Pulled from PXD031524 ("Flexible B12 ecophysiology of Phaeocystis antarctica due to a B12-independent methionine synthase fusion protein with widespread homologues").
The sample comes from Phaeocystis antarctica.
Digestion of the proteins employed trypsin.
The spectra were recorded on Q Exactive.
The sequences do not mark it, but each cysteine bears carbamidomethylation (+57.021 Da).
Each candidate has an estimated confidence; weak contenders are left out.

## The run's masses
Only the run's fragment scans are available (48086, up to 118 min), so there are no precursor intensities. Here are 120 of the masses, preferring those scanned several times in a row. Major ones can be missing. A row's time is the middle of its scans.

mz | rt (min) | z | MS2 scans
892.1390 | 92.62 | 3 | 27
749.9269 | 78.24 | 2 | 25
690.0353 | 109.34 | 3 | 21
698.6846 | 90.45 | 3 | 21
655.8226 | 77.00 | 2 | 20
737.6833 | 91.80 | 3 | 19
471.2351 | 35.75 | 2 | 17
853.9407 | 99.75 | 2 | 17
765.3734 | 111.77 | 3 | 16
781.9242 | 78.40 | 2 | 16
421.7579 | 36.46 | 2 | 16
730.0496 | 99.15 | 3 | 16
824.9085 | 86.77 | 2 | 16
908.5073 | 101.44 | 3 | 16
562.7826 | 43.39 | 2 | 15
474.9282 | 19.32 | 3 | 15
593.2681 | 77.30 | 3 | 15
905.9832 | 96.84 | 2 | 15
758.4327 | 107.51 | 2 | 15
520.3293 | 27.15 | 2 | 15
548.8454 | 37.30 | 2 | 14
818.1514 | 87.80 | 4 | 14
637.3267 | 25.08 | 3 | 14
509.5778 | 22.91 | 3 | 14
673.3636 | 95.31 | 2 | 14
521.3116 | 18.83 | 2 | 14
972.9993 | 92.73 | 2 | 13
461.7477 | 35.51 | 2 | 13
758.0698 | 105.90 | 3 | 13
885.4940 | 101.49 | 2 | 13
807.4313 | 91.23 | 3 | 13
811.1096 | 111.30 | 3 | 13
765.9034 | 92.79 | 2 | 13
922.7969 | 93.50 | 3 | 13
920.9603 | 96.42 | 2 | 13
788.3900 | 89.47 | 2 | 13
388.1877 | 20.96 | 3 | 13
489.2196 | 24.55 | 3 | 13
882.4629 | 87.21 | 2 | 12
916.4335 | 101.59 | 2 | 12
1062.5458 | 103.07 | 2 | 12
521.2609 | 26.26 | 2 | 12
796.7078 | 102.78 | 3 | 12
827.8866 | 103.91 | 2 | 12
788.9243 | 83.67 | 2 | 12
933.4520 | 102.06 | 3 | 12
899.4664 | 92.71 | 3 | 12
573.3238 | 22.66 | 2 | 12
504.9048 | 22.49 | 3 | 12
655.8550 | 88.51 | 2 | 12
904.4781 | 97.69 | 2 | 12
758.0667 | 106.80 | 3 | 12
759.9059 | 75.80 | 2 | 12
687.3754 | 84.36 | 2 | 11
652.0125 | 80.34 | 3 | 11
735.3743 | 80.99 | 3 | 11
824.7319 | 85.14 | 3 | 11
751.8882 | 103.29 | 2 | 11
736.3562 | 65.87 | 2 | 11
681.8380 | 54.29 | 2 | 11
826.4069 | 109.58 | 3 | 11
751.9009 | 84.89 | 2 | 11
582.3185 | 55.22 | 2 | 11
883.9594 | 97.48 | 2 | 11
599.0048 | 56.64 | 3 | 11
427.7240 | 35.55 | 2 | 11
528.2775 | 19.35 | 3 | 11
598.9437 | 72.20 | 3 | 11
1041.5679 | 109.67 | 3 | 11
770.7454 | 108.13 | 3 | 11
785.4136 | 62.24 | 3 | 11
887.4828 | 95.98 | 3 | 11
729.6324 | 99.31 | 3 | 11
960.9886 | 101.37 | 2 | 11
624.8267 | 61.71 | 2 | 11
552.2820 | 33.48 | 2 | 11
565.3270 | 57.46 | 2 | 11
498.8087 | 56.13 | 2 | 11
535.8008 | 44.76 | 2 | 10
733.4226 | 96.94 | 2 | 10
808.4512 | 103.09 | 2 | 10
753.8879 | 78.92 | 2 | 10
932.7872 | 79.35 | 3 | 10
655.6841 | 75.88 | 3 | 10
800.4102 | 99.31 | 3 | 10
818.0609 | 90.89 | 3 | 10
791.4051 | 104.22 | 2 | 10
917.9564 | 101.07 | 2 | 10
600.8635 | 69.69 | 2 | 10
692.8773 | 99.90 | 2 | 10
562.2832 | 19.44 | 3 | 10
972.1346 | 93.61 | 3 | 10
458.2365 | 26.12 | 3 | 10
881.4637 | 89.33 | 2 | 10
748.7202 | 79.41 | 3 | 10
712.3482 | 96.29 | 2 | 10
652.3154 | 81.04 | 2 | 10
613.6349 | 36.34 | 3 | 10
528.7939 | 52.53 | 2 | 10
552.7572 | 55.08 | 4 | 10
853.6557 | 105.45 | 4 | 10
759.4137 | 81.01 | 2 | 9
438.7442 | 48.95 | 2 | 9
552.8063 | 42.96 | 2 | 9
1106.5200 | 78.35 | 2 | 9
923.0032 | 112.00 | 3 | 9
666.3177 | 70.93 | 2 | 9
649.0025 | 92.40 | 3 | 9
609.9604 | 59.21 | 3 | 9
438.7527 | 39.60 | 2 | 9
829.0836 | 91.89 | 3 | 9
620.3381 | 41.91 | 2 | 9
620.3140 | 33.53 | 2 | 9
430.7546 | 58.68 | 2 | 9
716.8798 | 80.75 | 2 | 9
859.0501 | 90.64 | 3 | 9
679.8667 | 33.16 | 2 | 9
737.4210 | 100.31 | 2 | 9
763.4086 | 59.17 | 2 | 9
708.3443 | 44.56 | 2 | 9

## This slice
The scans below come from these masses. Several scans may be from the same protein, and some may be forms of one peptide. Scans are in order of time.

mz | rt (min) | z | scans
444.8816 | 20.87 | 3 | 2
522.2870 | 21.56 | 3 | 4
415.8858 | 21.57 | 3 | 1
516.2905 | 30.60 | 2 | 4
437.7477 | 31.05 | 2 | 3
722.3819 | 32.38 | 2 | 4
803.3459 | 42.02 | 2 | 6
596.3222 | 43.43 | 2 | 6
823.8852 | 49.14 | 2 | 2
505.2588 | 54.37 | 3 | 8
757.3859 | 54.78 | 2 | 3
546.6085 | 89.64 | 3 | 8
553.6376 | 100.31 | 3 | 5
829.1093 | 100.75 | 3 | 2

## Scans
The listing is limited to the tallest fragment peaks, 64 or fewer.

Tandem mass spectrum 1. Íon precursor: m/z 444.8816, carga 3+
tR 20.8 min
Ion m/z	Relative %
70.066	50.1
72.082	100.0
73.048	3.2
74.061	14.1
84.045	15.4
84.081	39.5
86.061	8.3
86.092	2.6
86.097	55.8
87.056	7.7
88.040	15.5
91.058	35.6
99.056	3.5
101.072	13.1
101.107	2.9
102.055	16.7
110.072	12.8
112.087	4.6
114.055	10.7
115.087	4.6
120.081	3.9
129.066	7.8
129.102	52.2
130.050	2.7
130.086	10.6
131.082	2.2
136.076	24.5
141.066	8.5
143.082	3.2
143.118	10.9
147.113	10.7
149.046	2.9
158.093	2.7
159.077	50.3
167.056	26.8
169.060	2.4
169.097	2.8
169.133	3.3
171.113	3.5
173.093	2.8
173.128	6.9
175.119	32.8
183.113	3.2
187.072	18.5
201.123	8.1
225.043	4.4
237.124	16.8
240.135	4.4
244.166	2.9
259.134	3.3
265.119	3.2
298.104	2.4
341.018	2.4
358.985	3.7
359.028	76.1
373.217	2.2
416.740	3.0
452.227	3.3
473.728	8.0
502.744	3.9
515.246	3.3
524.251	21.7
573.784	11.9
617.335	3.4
Best candidate: unknown

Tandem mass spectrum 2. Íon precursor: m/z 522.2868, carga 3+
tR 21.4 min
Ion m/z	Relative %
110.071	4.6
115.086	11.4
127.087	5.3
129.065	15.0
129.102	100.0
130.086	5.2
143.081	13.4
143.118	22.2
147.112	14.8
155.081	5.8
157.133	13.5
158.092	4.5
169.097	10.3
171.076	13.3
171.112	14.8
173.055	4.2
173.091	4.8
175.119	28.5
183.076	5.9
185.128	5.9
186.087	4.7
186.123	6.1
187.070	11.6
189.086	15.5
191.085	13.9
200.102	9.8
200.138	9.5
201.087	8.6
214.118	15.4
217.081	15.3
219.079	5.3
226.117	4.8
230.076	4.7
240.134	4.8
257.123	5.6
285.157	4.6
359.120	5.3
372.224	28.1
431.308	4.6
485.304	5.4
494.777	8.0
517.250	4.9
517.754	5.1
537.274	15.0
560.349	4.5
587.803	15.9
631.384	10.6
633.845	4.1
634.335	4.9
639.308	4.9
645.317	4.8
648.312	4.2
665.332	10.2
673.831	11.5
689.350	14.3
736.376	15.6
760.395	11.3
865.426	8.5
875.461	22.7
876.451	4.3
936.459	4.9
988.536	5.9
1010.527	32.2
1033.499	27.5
Best candidate: VAQGAKPGEGGQLPGAK, strong, 90%
Protein: glutamate synthase (ferredoxin) (PANT1444_LOCUS3187, A0A7S0E4C7)
Peak assignments:
y(1)-H2O	129.102
y(1)-NH3	130.086
a(2)	143.118
y(1)	147.112
b(2)	171.112
y(2)-H2O	200.138
y(4)	372.224
y(5)	485.304
y(14) 2+	633.845
y(15)-NH3 2+	689.350
y(11)	1010.527

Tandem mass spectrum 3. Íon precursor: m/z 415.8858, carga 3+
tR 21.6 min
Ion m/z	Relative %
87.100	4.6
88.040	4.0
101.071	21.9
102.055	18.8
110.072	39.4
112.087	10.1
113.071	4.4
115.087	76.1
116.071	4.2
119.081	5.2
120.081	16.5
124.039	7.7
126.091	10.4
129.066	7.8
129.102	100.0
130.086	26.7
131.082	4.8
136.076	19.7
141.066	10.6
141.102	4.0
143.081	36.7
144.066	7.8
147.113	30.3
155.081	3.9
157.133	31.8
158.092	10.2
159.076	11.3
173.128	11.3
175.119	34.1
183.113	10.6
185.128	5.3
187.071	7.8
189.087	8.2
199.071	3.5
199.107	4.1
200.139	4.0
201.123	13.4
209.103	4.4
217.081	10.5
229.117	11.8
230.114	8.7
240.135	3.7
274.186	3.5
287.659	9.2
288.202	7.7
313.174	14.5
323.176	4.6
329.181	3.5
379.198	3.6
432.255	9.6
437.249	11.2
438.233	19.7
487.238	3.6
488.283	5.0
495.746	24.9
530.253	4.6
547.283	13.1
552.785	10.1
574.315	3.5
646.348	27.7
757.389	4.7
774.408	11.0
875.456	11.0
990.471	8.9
Best candidate: AALDTQVDREK, very strong, 99%
Protein: Ribosomal protein (PANT1444_LOCUS6921, A0A7S0EE90)
Peak assignments:
D immonium	88.040
Q immonium	101.071
E immonium	102.055
R-NH3 immonium	112.087
a(2)	115.087
y(1)-H2O	129.102
y(1)-NH3	130.086
b(2)	143.081
y(1)	147.113
internal TQV	329.181
y(6)-NH3 2+	379.198
y(3)	432.255
y(7) 2+	438.233
y(8)-NH3 2+	487.238
y(8) 2+	495.746
y(4)-NH3	530.253
y(4)	547.283
y(5)	646.348
y(6)-NH3	757.389
y(6)	774.408
y(7)	875.456
y(8)	990.471

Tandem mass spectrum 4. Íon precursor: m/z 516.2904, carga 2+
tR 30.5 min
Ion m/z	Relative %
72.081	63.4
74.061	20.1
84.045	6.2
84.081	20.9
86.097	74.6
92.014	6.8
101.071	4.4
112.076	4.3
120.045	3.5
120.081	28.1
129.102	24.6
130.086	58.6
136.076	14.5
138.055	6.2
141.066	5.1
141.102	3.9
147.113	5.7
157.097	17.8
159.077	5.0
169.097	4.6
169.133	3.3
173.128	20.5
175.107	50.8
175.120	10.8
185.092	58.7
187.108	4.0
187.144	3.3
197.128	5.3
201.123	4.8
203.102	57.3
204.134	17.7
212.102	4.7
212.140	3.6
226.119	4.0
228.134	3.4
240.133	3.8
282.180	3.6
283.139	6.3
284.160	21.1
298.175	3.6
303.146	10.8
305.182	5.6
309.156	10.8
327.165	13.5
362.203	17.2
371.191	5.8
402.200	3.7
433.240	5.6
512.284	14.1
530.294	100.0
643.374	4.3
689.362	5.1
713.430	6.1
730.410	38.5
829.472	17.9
Best candidate: TTVSLPAGTGK, very strong, 99%
Protein: Ribosomal protein (PANT1444_LOCUS6921, A0A7S0EE90)
Peak assignments:
V immonium	72.081
a(1)	74.061
K-NH3 immonium	84.081
L/I immonium	86.097
y(1)-H2O	129.102
y(1)-NH3	130.086
internal GT-H2O	141.066
internal PA-CO	141.102
y(1)	147.113
internal GT	159.077
internal PA	169.097
internal TV-CO	173.128
a(2)	175.107
b(2)-H2O	185.092
y(2)-NH3	187.108
internal TV	201.123
b(2)	203.102
y(2)	204.134
internal PAG	226.119
internal LPA	282.180
b(3)-H2O	284.160
internal SLP	298.175
y(3)	305.182
internal PAGT	327.165
y(4)	362.203
b(4)-H2O	371.191
y(5)	433.240
y(6)-H2O	512.284
y(6)	530.294
y(7)	643.374
y(8)	730.410
y(9)	829.472

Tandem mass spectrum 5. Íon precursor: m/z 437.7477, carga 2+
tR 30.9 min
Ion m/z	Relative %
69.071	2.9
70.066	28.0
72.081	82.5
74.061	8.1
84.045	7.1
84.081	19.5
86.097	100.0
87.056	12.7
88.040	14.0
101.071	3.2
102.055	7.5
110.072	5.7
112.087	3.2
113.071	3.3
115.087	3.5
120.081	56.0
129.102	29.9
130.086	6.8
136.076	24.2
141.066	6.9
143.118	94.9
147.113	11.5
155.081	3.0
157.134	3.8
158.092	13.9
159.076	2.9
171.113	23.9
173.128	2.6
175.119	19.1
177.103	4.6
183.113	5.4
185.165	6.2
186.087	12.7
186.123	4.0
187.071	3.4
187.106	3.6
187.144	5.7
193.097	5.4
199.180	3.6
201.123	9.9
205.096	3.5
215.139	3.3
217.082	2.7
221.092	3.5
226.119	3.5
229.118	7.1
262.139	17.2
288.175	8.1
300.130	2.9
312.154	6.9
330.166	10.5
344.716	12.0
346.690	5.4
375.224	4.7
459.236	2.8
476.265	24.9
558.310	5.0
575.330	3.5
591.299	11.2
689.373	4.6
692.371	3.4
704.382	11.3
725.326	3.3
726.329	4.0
Best candidate: AVIDTIDK, very strong, 99%
Protein: Mesencephalic astrocyte-derived neurotrophic factor homolog (PANT1444_LOCUS14308, A0A7S0EWZ5)
Peak assignments:
V immonium	72.081
T immonium	74.061
K-NH3 immonium	84.081
L/I immonium	86.097
D immonium	88.040
y(1)-H2O	129.102
y(1)-NH3	130.086
a(2)	143.118
y(1)	147.113
b(2)	171.113
internal TI-CO	187.144
internal ID-CO	201.123
internal TI	215.139
internal DT	217.082
internal ID	229.118
y(2)	262.139
internal IDT-H2O	312.154
internal IDT	330.166
y(3)	375.224
y(5)	591.299
y(6)	704.382

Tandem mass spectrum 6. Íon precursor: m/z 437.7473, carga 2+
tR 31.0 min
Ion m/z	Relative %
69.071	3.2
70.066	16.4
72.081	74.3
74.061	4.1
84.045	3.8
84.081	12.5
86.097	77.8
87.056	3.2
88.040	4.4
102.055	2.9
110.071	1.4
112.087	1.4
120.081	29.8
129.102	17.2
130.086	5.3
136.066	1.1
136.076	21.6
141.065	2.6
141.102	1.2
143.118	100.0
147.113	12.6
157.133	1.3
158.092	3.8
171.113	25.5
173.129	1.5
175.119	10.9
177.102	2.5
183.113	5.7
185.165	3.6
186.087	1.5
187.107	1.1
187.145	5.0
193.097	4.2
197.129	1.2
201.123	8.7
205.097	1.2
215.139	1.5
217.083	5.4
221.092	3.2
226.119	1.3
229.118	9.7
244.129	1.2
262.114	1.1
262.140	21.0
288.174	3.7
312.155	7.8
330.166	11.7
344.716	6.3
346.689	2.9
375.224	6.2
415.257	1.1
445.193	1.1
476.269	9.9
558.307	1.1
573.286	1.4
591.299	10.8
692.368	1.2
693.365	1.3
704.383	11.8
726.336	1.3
Same precursor as scan 5 and at about the same time. The peaks in common include that scan's b(2), y(1), y(2), y(3), y(5) and y(6).
Best candidate: AVIDTIDK, very strong, 99%
Protein: Mesencephalic astrocyte-derived neurotrophic factor homolog (PANT1444_LOCUS14308, A0A7S0EWZ5)
Peak assignments:
V immonium	72.081
T immonium	74.061
K-NH3 immonium	84.081
L/I immonium	86.097
D immonium	88.040
y(1)-H2O	129.102
y(1)-NH3	130.086
a(2)	143.118
y(1)	147.113
b(2)	171.113
internal TI-CO	187.145
internal TI-H2O	197.129
internal ID-CO	201.123
internal TI	215.139
internal DT	217.083
internal ID	229.118
y(2)-H2O	244.129
y(2)	262.140
internal IDT-H2O	312.155
internal IDT	330.166
y(3)	375.224
internal DTID	445.193
y(4)	476.269
y(5)-H2O	573.286
y(5)	591.299
y(6)	704.383

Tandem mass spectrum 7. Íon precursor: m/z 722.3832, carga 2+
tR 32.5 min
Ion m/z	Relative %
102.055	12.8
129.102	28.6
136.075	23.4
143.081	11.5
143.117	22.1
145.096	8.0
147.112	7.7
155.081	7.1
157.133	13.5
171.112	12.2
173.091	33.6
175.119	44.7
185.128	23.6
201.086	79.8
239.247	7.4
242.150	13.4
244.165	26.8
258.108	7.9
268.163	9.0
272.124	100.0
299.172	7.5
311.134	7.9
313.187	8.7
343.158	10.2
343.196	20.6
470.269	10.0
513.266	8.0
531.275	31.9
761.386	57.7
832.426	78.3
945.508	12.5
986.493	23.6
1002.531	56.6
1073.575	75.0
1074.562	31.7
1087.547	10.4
Best candidate: AEAVAGLAGQQSSVR, very strong, 99%
Protein: Phosphotransferase (PANT1444_LOCUS8954, A0A7S0ELF7)
Peak assignments:
E immonium	102.055
internal AV-CO	143.117
internal LA-CO	157.133
internal AV	171.112
a(2)	173.091
y(1)	175.119
internal LA	185.128
b(2)	201.086
internal AVA	242.150
b(3)	272.124
internal AVAG	299.172
internal AGLA	313.187
y(7)	761.386
y(8)	832.426
y(9)	945.508
y(10)	1002.531
y(11)	1073.575

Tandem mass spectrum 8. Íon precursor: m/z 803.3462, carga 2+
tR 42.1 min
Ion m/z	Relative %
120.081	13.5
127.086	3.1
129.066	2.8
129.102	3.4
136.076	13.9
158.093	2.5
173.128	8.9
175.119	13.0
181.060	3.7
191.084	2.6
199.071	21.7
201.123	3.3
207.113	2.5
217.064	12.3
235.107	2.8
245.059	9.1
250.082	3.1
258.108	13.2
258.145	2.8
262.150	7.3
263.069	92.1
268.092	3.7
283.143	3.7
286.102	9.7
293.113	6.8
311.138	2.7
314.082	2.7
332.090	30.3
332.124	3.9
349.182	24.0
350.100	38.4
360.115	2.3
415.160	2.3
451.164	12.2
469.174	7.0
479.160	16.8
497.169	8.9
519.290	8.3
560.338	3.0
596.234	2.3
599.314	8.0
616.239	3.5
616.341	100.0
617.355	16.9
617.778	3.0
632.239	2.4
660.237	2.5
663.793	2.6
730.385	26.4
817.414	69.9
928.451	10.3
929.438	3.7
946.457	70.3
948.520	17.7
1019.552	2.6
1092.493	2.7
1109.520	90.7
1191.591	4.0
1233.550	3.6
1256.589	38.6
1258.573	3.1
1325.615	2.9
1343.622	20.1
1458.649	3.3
Best candidate: M[+15.9949]DSFYESNPGLSSR, very strong, 99%
Protein: CbbX (cbbX, G9FI56)
Peak assignments:
F immonium	120.081
Y immonium	136.076
y(1)-NH3	158.093
internal LS-CO	173.128
y(1)	175.119
b(2)-CH4SO	199.071
internal LS	201.123
internal SF-CO	207.113
internal SF	235.107
b(2)-H2O	245.059
internal GLS	258.145
y(2)	262.150
b(2)	263.069
internal FY-CO	283.143
b(3)-CH4SO	286.102
internal YE	293.113
internal FY	311.138
b(3)-H2O	332.090
y(3)	349.182
b(3)	350.100
a(4)	469.174
b(4)-H2O	479.160
b(4)	497.169
y(5)	519.290
b(5)-CH4SO	596.234
y(6)-NH3	599.314
y(6)	616.341
a(5)	632.239
b(5)	660.237
y(7)	730.385
y(8)	817.414
y(9)-H2O	928.451
y(9)-NH3	929.438
y(9)	946.457
y(10)-NH3	1092.493
y(10)	1109.520
y(11)	1256.589
y(12)-H2O	1325.615
y(12)	1343.622
y(13)	1458.649

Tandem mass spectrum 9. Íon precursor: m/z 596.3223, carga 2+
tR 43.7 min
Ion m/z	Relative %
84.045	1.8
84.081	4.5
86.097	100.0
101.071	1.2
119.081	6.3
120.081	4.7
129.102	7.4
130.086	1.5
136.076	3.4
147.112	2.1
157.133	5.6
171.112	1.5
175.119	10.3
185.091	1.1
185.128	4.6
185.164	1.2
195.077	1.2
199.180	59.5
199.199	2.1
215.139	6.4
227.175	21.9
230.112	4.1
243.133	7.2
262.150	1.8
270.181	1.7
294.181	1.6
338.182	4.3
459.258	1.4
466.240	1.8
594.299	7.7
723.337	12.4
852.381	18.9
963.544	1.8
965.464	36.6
Best candidate: LILEEQQYR, very strong, 99%
Protein: CbbX (cbbX, G9FI56)
Peak assignments:
E-H2O immonium	84.045
L/I immonium	86.097
Q immonium	101.071
Y immonium	136.076
y(1)	175.119
a(2)	199.180
internal LE-CO	215.139
b(2)	227.175
internal LE	243.133
y(2)	338.182
y(3)	466.240
y(4)	594.299
y(5)	723.337
y(6)	852.381
y(7)	965.464

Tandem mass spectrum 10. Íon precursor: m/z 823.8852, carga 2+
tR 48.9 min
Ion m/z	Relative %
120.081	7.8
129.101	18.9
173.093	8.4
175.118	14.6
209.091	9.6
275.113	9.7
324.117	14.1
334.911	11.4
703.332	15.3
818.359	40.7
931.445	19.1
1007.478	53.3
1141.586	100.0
Best candidate: ATGEM[+15.9949]PLLDAAEQER, strong, 90%
Protein: Uncharacterized protein (PANT1444_LOCUS7545, A0A7S0EHJ1)
Peak assignments:
b(2)	173.093
y(1)	175.118
y(6)	703.332
y(7)	818.359
y(8)	931.445
y(10)	1141.586

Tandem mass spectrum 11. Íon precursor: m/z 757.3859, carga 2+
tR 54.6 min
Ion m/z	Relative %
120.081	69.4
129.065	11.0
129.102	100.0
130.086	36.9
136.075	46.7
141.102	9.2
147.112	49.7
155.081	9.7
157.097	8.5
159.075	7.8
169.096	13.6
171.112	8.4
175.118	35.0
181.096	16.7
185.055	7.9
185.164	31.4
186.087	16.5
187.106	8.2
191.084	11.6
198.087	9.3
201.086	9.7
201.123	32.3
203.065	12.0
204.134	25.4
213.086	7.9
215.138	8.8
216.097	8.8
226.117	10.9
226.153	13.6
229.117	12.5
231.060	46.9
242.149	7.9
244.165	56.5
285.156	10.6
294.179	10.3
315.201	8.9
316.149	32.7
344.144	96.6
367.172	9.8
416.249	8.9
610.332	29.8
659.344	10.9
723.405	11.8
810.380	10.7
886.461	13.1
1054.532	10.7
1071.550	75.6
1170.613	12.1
Best candidate: DDLVGQYIGHTAPK, very strong, 99%
Protein: CbbX (cbbX, G9FI56)
Peak assignments:
y(1)-H2O	129.102
y(1)-NH3	130.086
Y immonium	136.075
internal AP-CO	141.102
y(1)	147.112
internal VG	157.097
internal AP	169.096
internal IG	171.112
internal GQ	186.087
internal DL-CO	201.123
a(2)	203.065
y(2)-H2O	226.153
internal DL	229.117
b(2)	231.060
y(2)	244.165
internal VGQ	285.156
y(3)	315.201
a(3)	316.149
b(3)	344.144
internal GHTA	367.172
y(4)	416.249
y(6)	610.332
y(7)	723.405
y(10)-NH3	1054.532
y(10)	1071.550
y(11)	1170.613

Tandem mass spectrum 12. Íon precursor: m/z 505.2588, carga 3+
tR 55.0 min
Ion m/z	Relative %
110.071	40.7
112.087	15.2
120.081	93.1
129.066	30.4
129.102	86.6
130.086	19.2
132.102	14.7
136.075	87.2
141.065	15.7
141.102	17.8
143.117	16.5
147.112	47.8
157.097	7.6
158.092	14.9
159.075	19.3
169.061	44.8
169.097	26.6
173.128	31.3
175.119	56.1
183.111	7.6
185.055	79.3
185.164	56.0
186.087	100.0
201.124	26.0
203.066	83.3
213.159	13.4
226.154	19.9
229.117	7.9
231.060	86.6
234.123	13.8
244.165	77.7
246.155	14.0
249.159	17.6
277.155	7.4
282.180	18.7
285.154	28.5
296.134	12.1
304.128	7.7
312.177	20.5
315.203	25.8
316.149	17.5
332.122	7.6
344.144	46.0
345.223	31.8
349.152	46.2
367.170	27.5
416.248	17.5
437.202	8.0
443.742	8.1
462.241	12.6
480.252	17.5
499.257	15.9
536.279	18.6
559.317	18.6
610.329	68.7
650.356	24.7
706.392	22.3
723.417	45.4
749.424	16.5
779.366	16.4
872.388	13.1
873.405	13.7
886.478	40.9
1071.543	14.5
Same neutral mass as scan 11, at another charge and at about the same time. The peaks in common include that scan's b(3), y(1), y(2), y(3), y(4), y(6), y(7) and y(10).
Best candidate: DDLVGQYIGHTAPK, very strong, 99%
Protein: CbbX (cbbX, G9FI56)
Peak assignments:
H immonium	110.071
y(1)-H2O	129.102
y(1)-NH3	130.086
Y immonium	136.075
y(1)	147.112
a(2)	203.066
y(2)-H2O	226.154
b(2)	231.060
y(2)	244.165
y(5) 2+	277.155
internal VGQ	285.154
internal GHT	296.134
y(3)	315.203
a(3)	316.149
b(3)	344.144
internal GQY	349.152
internal GHTA	367.170
y(4)	416.248
y(8) 2+	443.742
precursor-H2O 3+	499.257
y(10) 2+	536.279
y(6)	610.329
y(7)-NH3	706.392
y(7)	723.417
y(8)	886.478
y(10)	1071.543

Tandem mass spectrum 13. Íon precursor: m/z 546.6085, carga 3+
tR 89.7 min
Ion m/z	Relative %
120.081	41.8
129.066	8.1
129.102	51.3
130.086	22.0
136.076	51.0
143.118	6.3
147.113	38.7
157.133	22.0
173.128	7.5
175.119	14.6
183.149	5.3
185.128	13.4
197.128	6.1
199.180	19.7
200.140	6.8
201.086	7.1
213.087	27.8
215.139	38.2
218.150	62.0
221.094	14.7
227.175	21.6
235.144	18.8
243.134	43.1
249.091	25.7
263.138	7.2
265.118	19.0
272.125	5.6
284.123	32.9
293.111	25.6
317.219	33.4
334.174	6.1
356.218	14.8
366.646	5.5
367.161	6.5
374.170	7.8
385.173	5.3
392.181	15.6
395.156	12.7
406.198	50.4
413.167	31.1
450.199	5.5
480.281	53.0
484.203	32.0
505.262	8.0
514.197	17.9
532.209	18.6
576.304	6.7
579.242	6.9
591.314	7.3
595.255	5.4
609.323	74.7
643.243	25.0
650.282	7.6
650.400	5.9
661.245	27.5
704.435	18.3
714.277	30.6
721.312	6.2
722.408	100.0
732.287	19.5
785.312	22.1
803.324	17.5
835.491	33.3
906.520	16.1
Best candidate: M[+15.9949]TPDAEAALLEYVAK, very strong, 99%
Protein: CbbX (cbbX, G9FI56)
Peak assignments:
y(1)-H2O	129.102
y(1)-NH3	130.086
Y immonium	136.076
y(1)	147.113
internal AL-CO	157.133
internal AL	185.128
internal LL-CO	199.180
y(2)-H2O	200.140
internal AE	201.086
internal PD	213.087
internal LE-CO	215.139
y(2)	218.150
a(2)	221.094
internal LL	227.175
internal YV-CO	235.144
internal LE	243.134
b(2)	249.091
internal YV	263.138
internal EY-CO	265.118
internal AEA	272.125
internal PDA	284.123
internal EY	293.111
y(3)	317.219
internal YVA	334.174
internal LLE	356.218
internal EYV-H2O	374.170
internal TPDA	385.173
internal EYV	392.181
internal LEY	406.198
internal PDAE	413.167
y(4)	480.281
internal PDAEA	484.203
internal LEYV	505.262
b(5)-H2O	514.197
b(5)	532.209
y(5)-H2O	591.314
y(5)	609.323
b(6)-H2O	643.243
b(6)	661.245
b(7)-H2O	714.277
y(6)	722.408
b(7)	732.287
b(8)-H2O	785.312
b(8)	803.324
y(7)	835.491

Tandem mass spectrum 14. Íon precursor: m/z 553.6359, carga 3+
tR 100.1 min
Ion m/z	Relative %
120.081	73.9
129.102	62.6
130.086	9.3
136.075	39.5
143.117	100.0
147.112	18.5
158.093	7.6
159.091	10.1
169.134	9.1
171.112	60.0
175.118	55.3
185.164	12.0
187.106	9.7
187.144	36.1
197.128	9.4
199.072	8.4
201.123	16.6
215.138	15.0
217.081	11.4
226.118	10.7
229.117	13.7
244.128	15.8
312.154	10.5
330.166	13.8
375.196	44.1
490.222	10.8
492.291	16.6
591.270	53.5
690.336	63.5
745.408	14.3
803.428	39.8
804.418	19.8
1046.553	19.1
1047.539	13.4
Best candidate: AVIDTIDKLVTDAER, very strong, 99%
Protein: Mesencephalic astrocyte-derived neurotrophic factor homolog (PANT1444_LOCUS14308, A0A7S0EWZ5)
Peak assignments:
a(2)	143.117
y(1)-NH3	158.093
b(2)	171.112
y(1)	175.118
internal TI-CO	187.144
internal TI-H2O	197.128
internal VT	201.123
internal TI	215.138
internal DT	217.081
internal ID	229.117
internal DK	244.128
internal IDT-H2O	312.154
internal IDT	330.166
y(3)	375.196
y(4)	490.222
y(5)	591.270
y(6)	690.336
y(7)	803.428
y(9)	1046.553

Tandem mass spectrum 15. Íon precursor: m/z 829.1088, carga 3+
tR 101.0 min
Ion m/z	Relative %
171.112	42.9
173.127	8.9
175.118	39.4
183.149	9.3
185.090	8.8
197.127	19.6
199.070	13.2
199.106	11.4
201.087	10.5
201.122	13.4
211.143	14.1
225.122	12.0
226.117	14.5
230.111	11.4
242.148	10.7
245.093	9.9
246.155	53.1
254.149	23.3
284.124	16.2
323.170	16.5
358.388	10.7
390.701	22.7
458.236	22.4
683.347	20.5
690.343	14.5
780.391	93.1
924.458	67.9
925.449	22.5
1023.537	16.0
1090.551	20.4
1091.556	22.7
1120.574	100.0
Best candidate: GLGTLPDAISAALGQPVGSPPQPDAR, strong, 90%
Protein: Protoporphyrinogen oxidase (PANT1444_LOCUS7479, A0A7S0EFG3)
Peak assignments:
b(2)	171.112
internal IS-CO	173.127
y(1)	175.118
internal LP-CO	183.149
internal SP	185.090
internal PV	197.127
internal IS	201.122
internal LP	211.143
internal QP	226.117
internal SAA	230.111
internal ALG	242.148
y(2)	246.155
internal PVG	254.149
internal PDA	284.124
internal PPQ	323.170
y(7) 2+	390.701
y(4)	458.236
y(6)	683.347
y(7)	780.391
y(9)	924.458
y(10)	1023.537
y(11)	1120.574

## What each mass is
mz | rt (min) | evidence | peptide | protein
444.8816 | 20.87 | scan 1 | unassigned | -
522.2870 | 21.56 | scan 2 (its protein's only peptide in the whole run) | VAQGAKPGEGGQLPGAK | glutamate synthase (ferredoxin) (A0A7S0E4C7) (rests on one peptide)
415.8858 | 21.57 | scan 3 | AALDTQVDREK | Ribosomal protein (A0A7S0EE90)
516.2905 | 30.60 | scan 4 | TTVSLPAGTGK | Ribosomal protein (A0A7S0EE90)
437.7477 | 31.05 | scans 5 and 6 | AVIDTIDK | Mesencephalic astrocyte-derived neurotrophic factor homolog (A0A7S0EWZ5)
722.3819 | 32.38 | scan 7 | AEAVAGLAGQQSSVR | Phosphotransferase (A0A7S0ELF7)
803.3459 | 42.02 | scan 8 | M[+15.9949]DSFYESNPGLSSR | cbbX
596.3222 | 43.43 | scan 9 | LILEEQQYR | cbbX
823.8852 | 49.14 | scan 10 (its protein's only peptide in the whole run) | ATGEM[+15.9949]PLLDAAEQER | Uncharacterized protein (A0A7S0EHJ1) (rests on one peptide)
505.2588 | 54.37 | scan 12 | DDLVGQYIGHTAPK | cbbX
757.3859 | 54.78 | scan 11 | DDLVGQYIGHTAPK | cbbX
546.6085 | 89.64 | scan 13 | M[+15.9949]TPDAEAALLEYVAK | cbbX
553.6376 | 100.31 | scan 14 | AVIDTIDKLVTDAER | Mesencephalic astrocyte-derived neurotrophic factor homolog (A0A7S0EWZ5)
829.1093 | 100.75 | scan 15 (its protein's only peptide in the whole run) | GLGTLPDAISAALGQPVGSPPQPDAR | Protoporphyrinogen oxidase (A0A7S0EFG3) (rests on one peptide)

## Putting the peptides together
- Scans 3 and 4: 2 peptides of Ribosomal protein (PANT1444_LOCUS6921, A0A7S0EE90). These scans cover residues 45-55 and 97-107 of its 272 residues.
- Scans 5, 6 and 14: 2 peptides of Mesencephalic astrocyte-derived neurotrophic factor homolog (PANT1444_LOCUS14308, A0A7S0EWZ5). These scans cover residues 38-52 of its 179 residues.
- Scans 8, 9, 11, 12 and 13: 4 peptides of CbbX (cbbX, G9FI56). These scans cover residues 102-115, 175-188 and 209-232 of its 290 residues.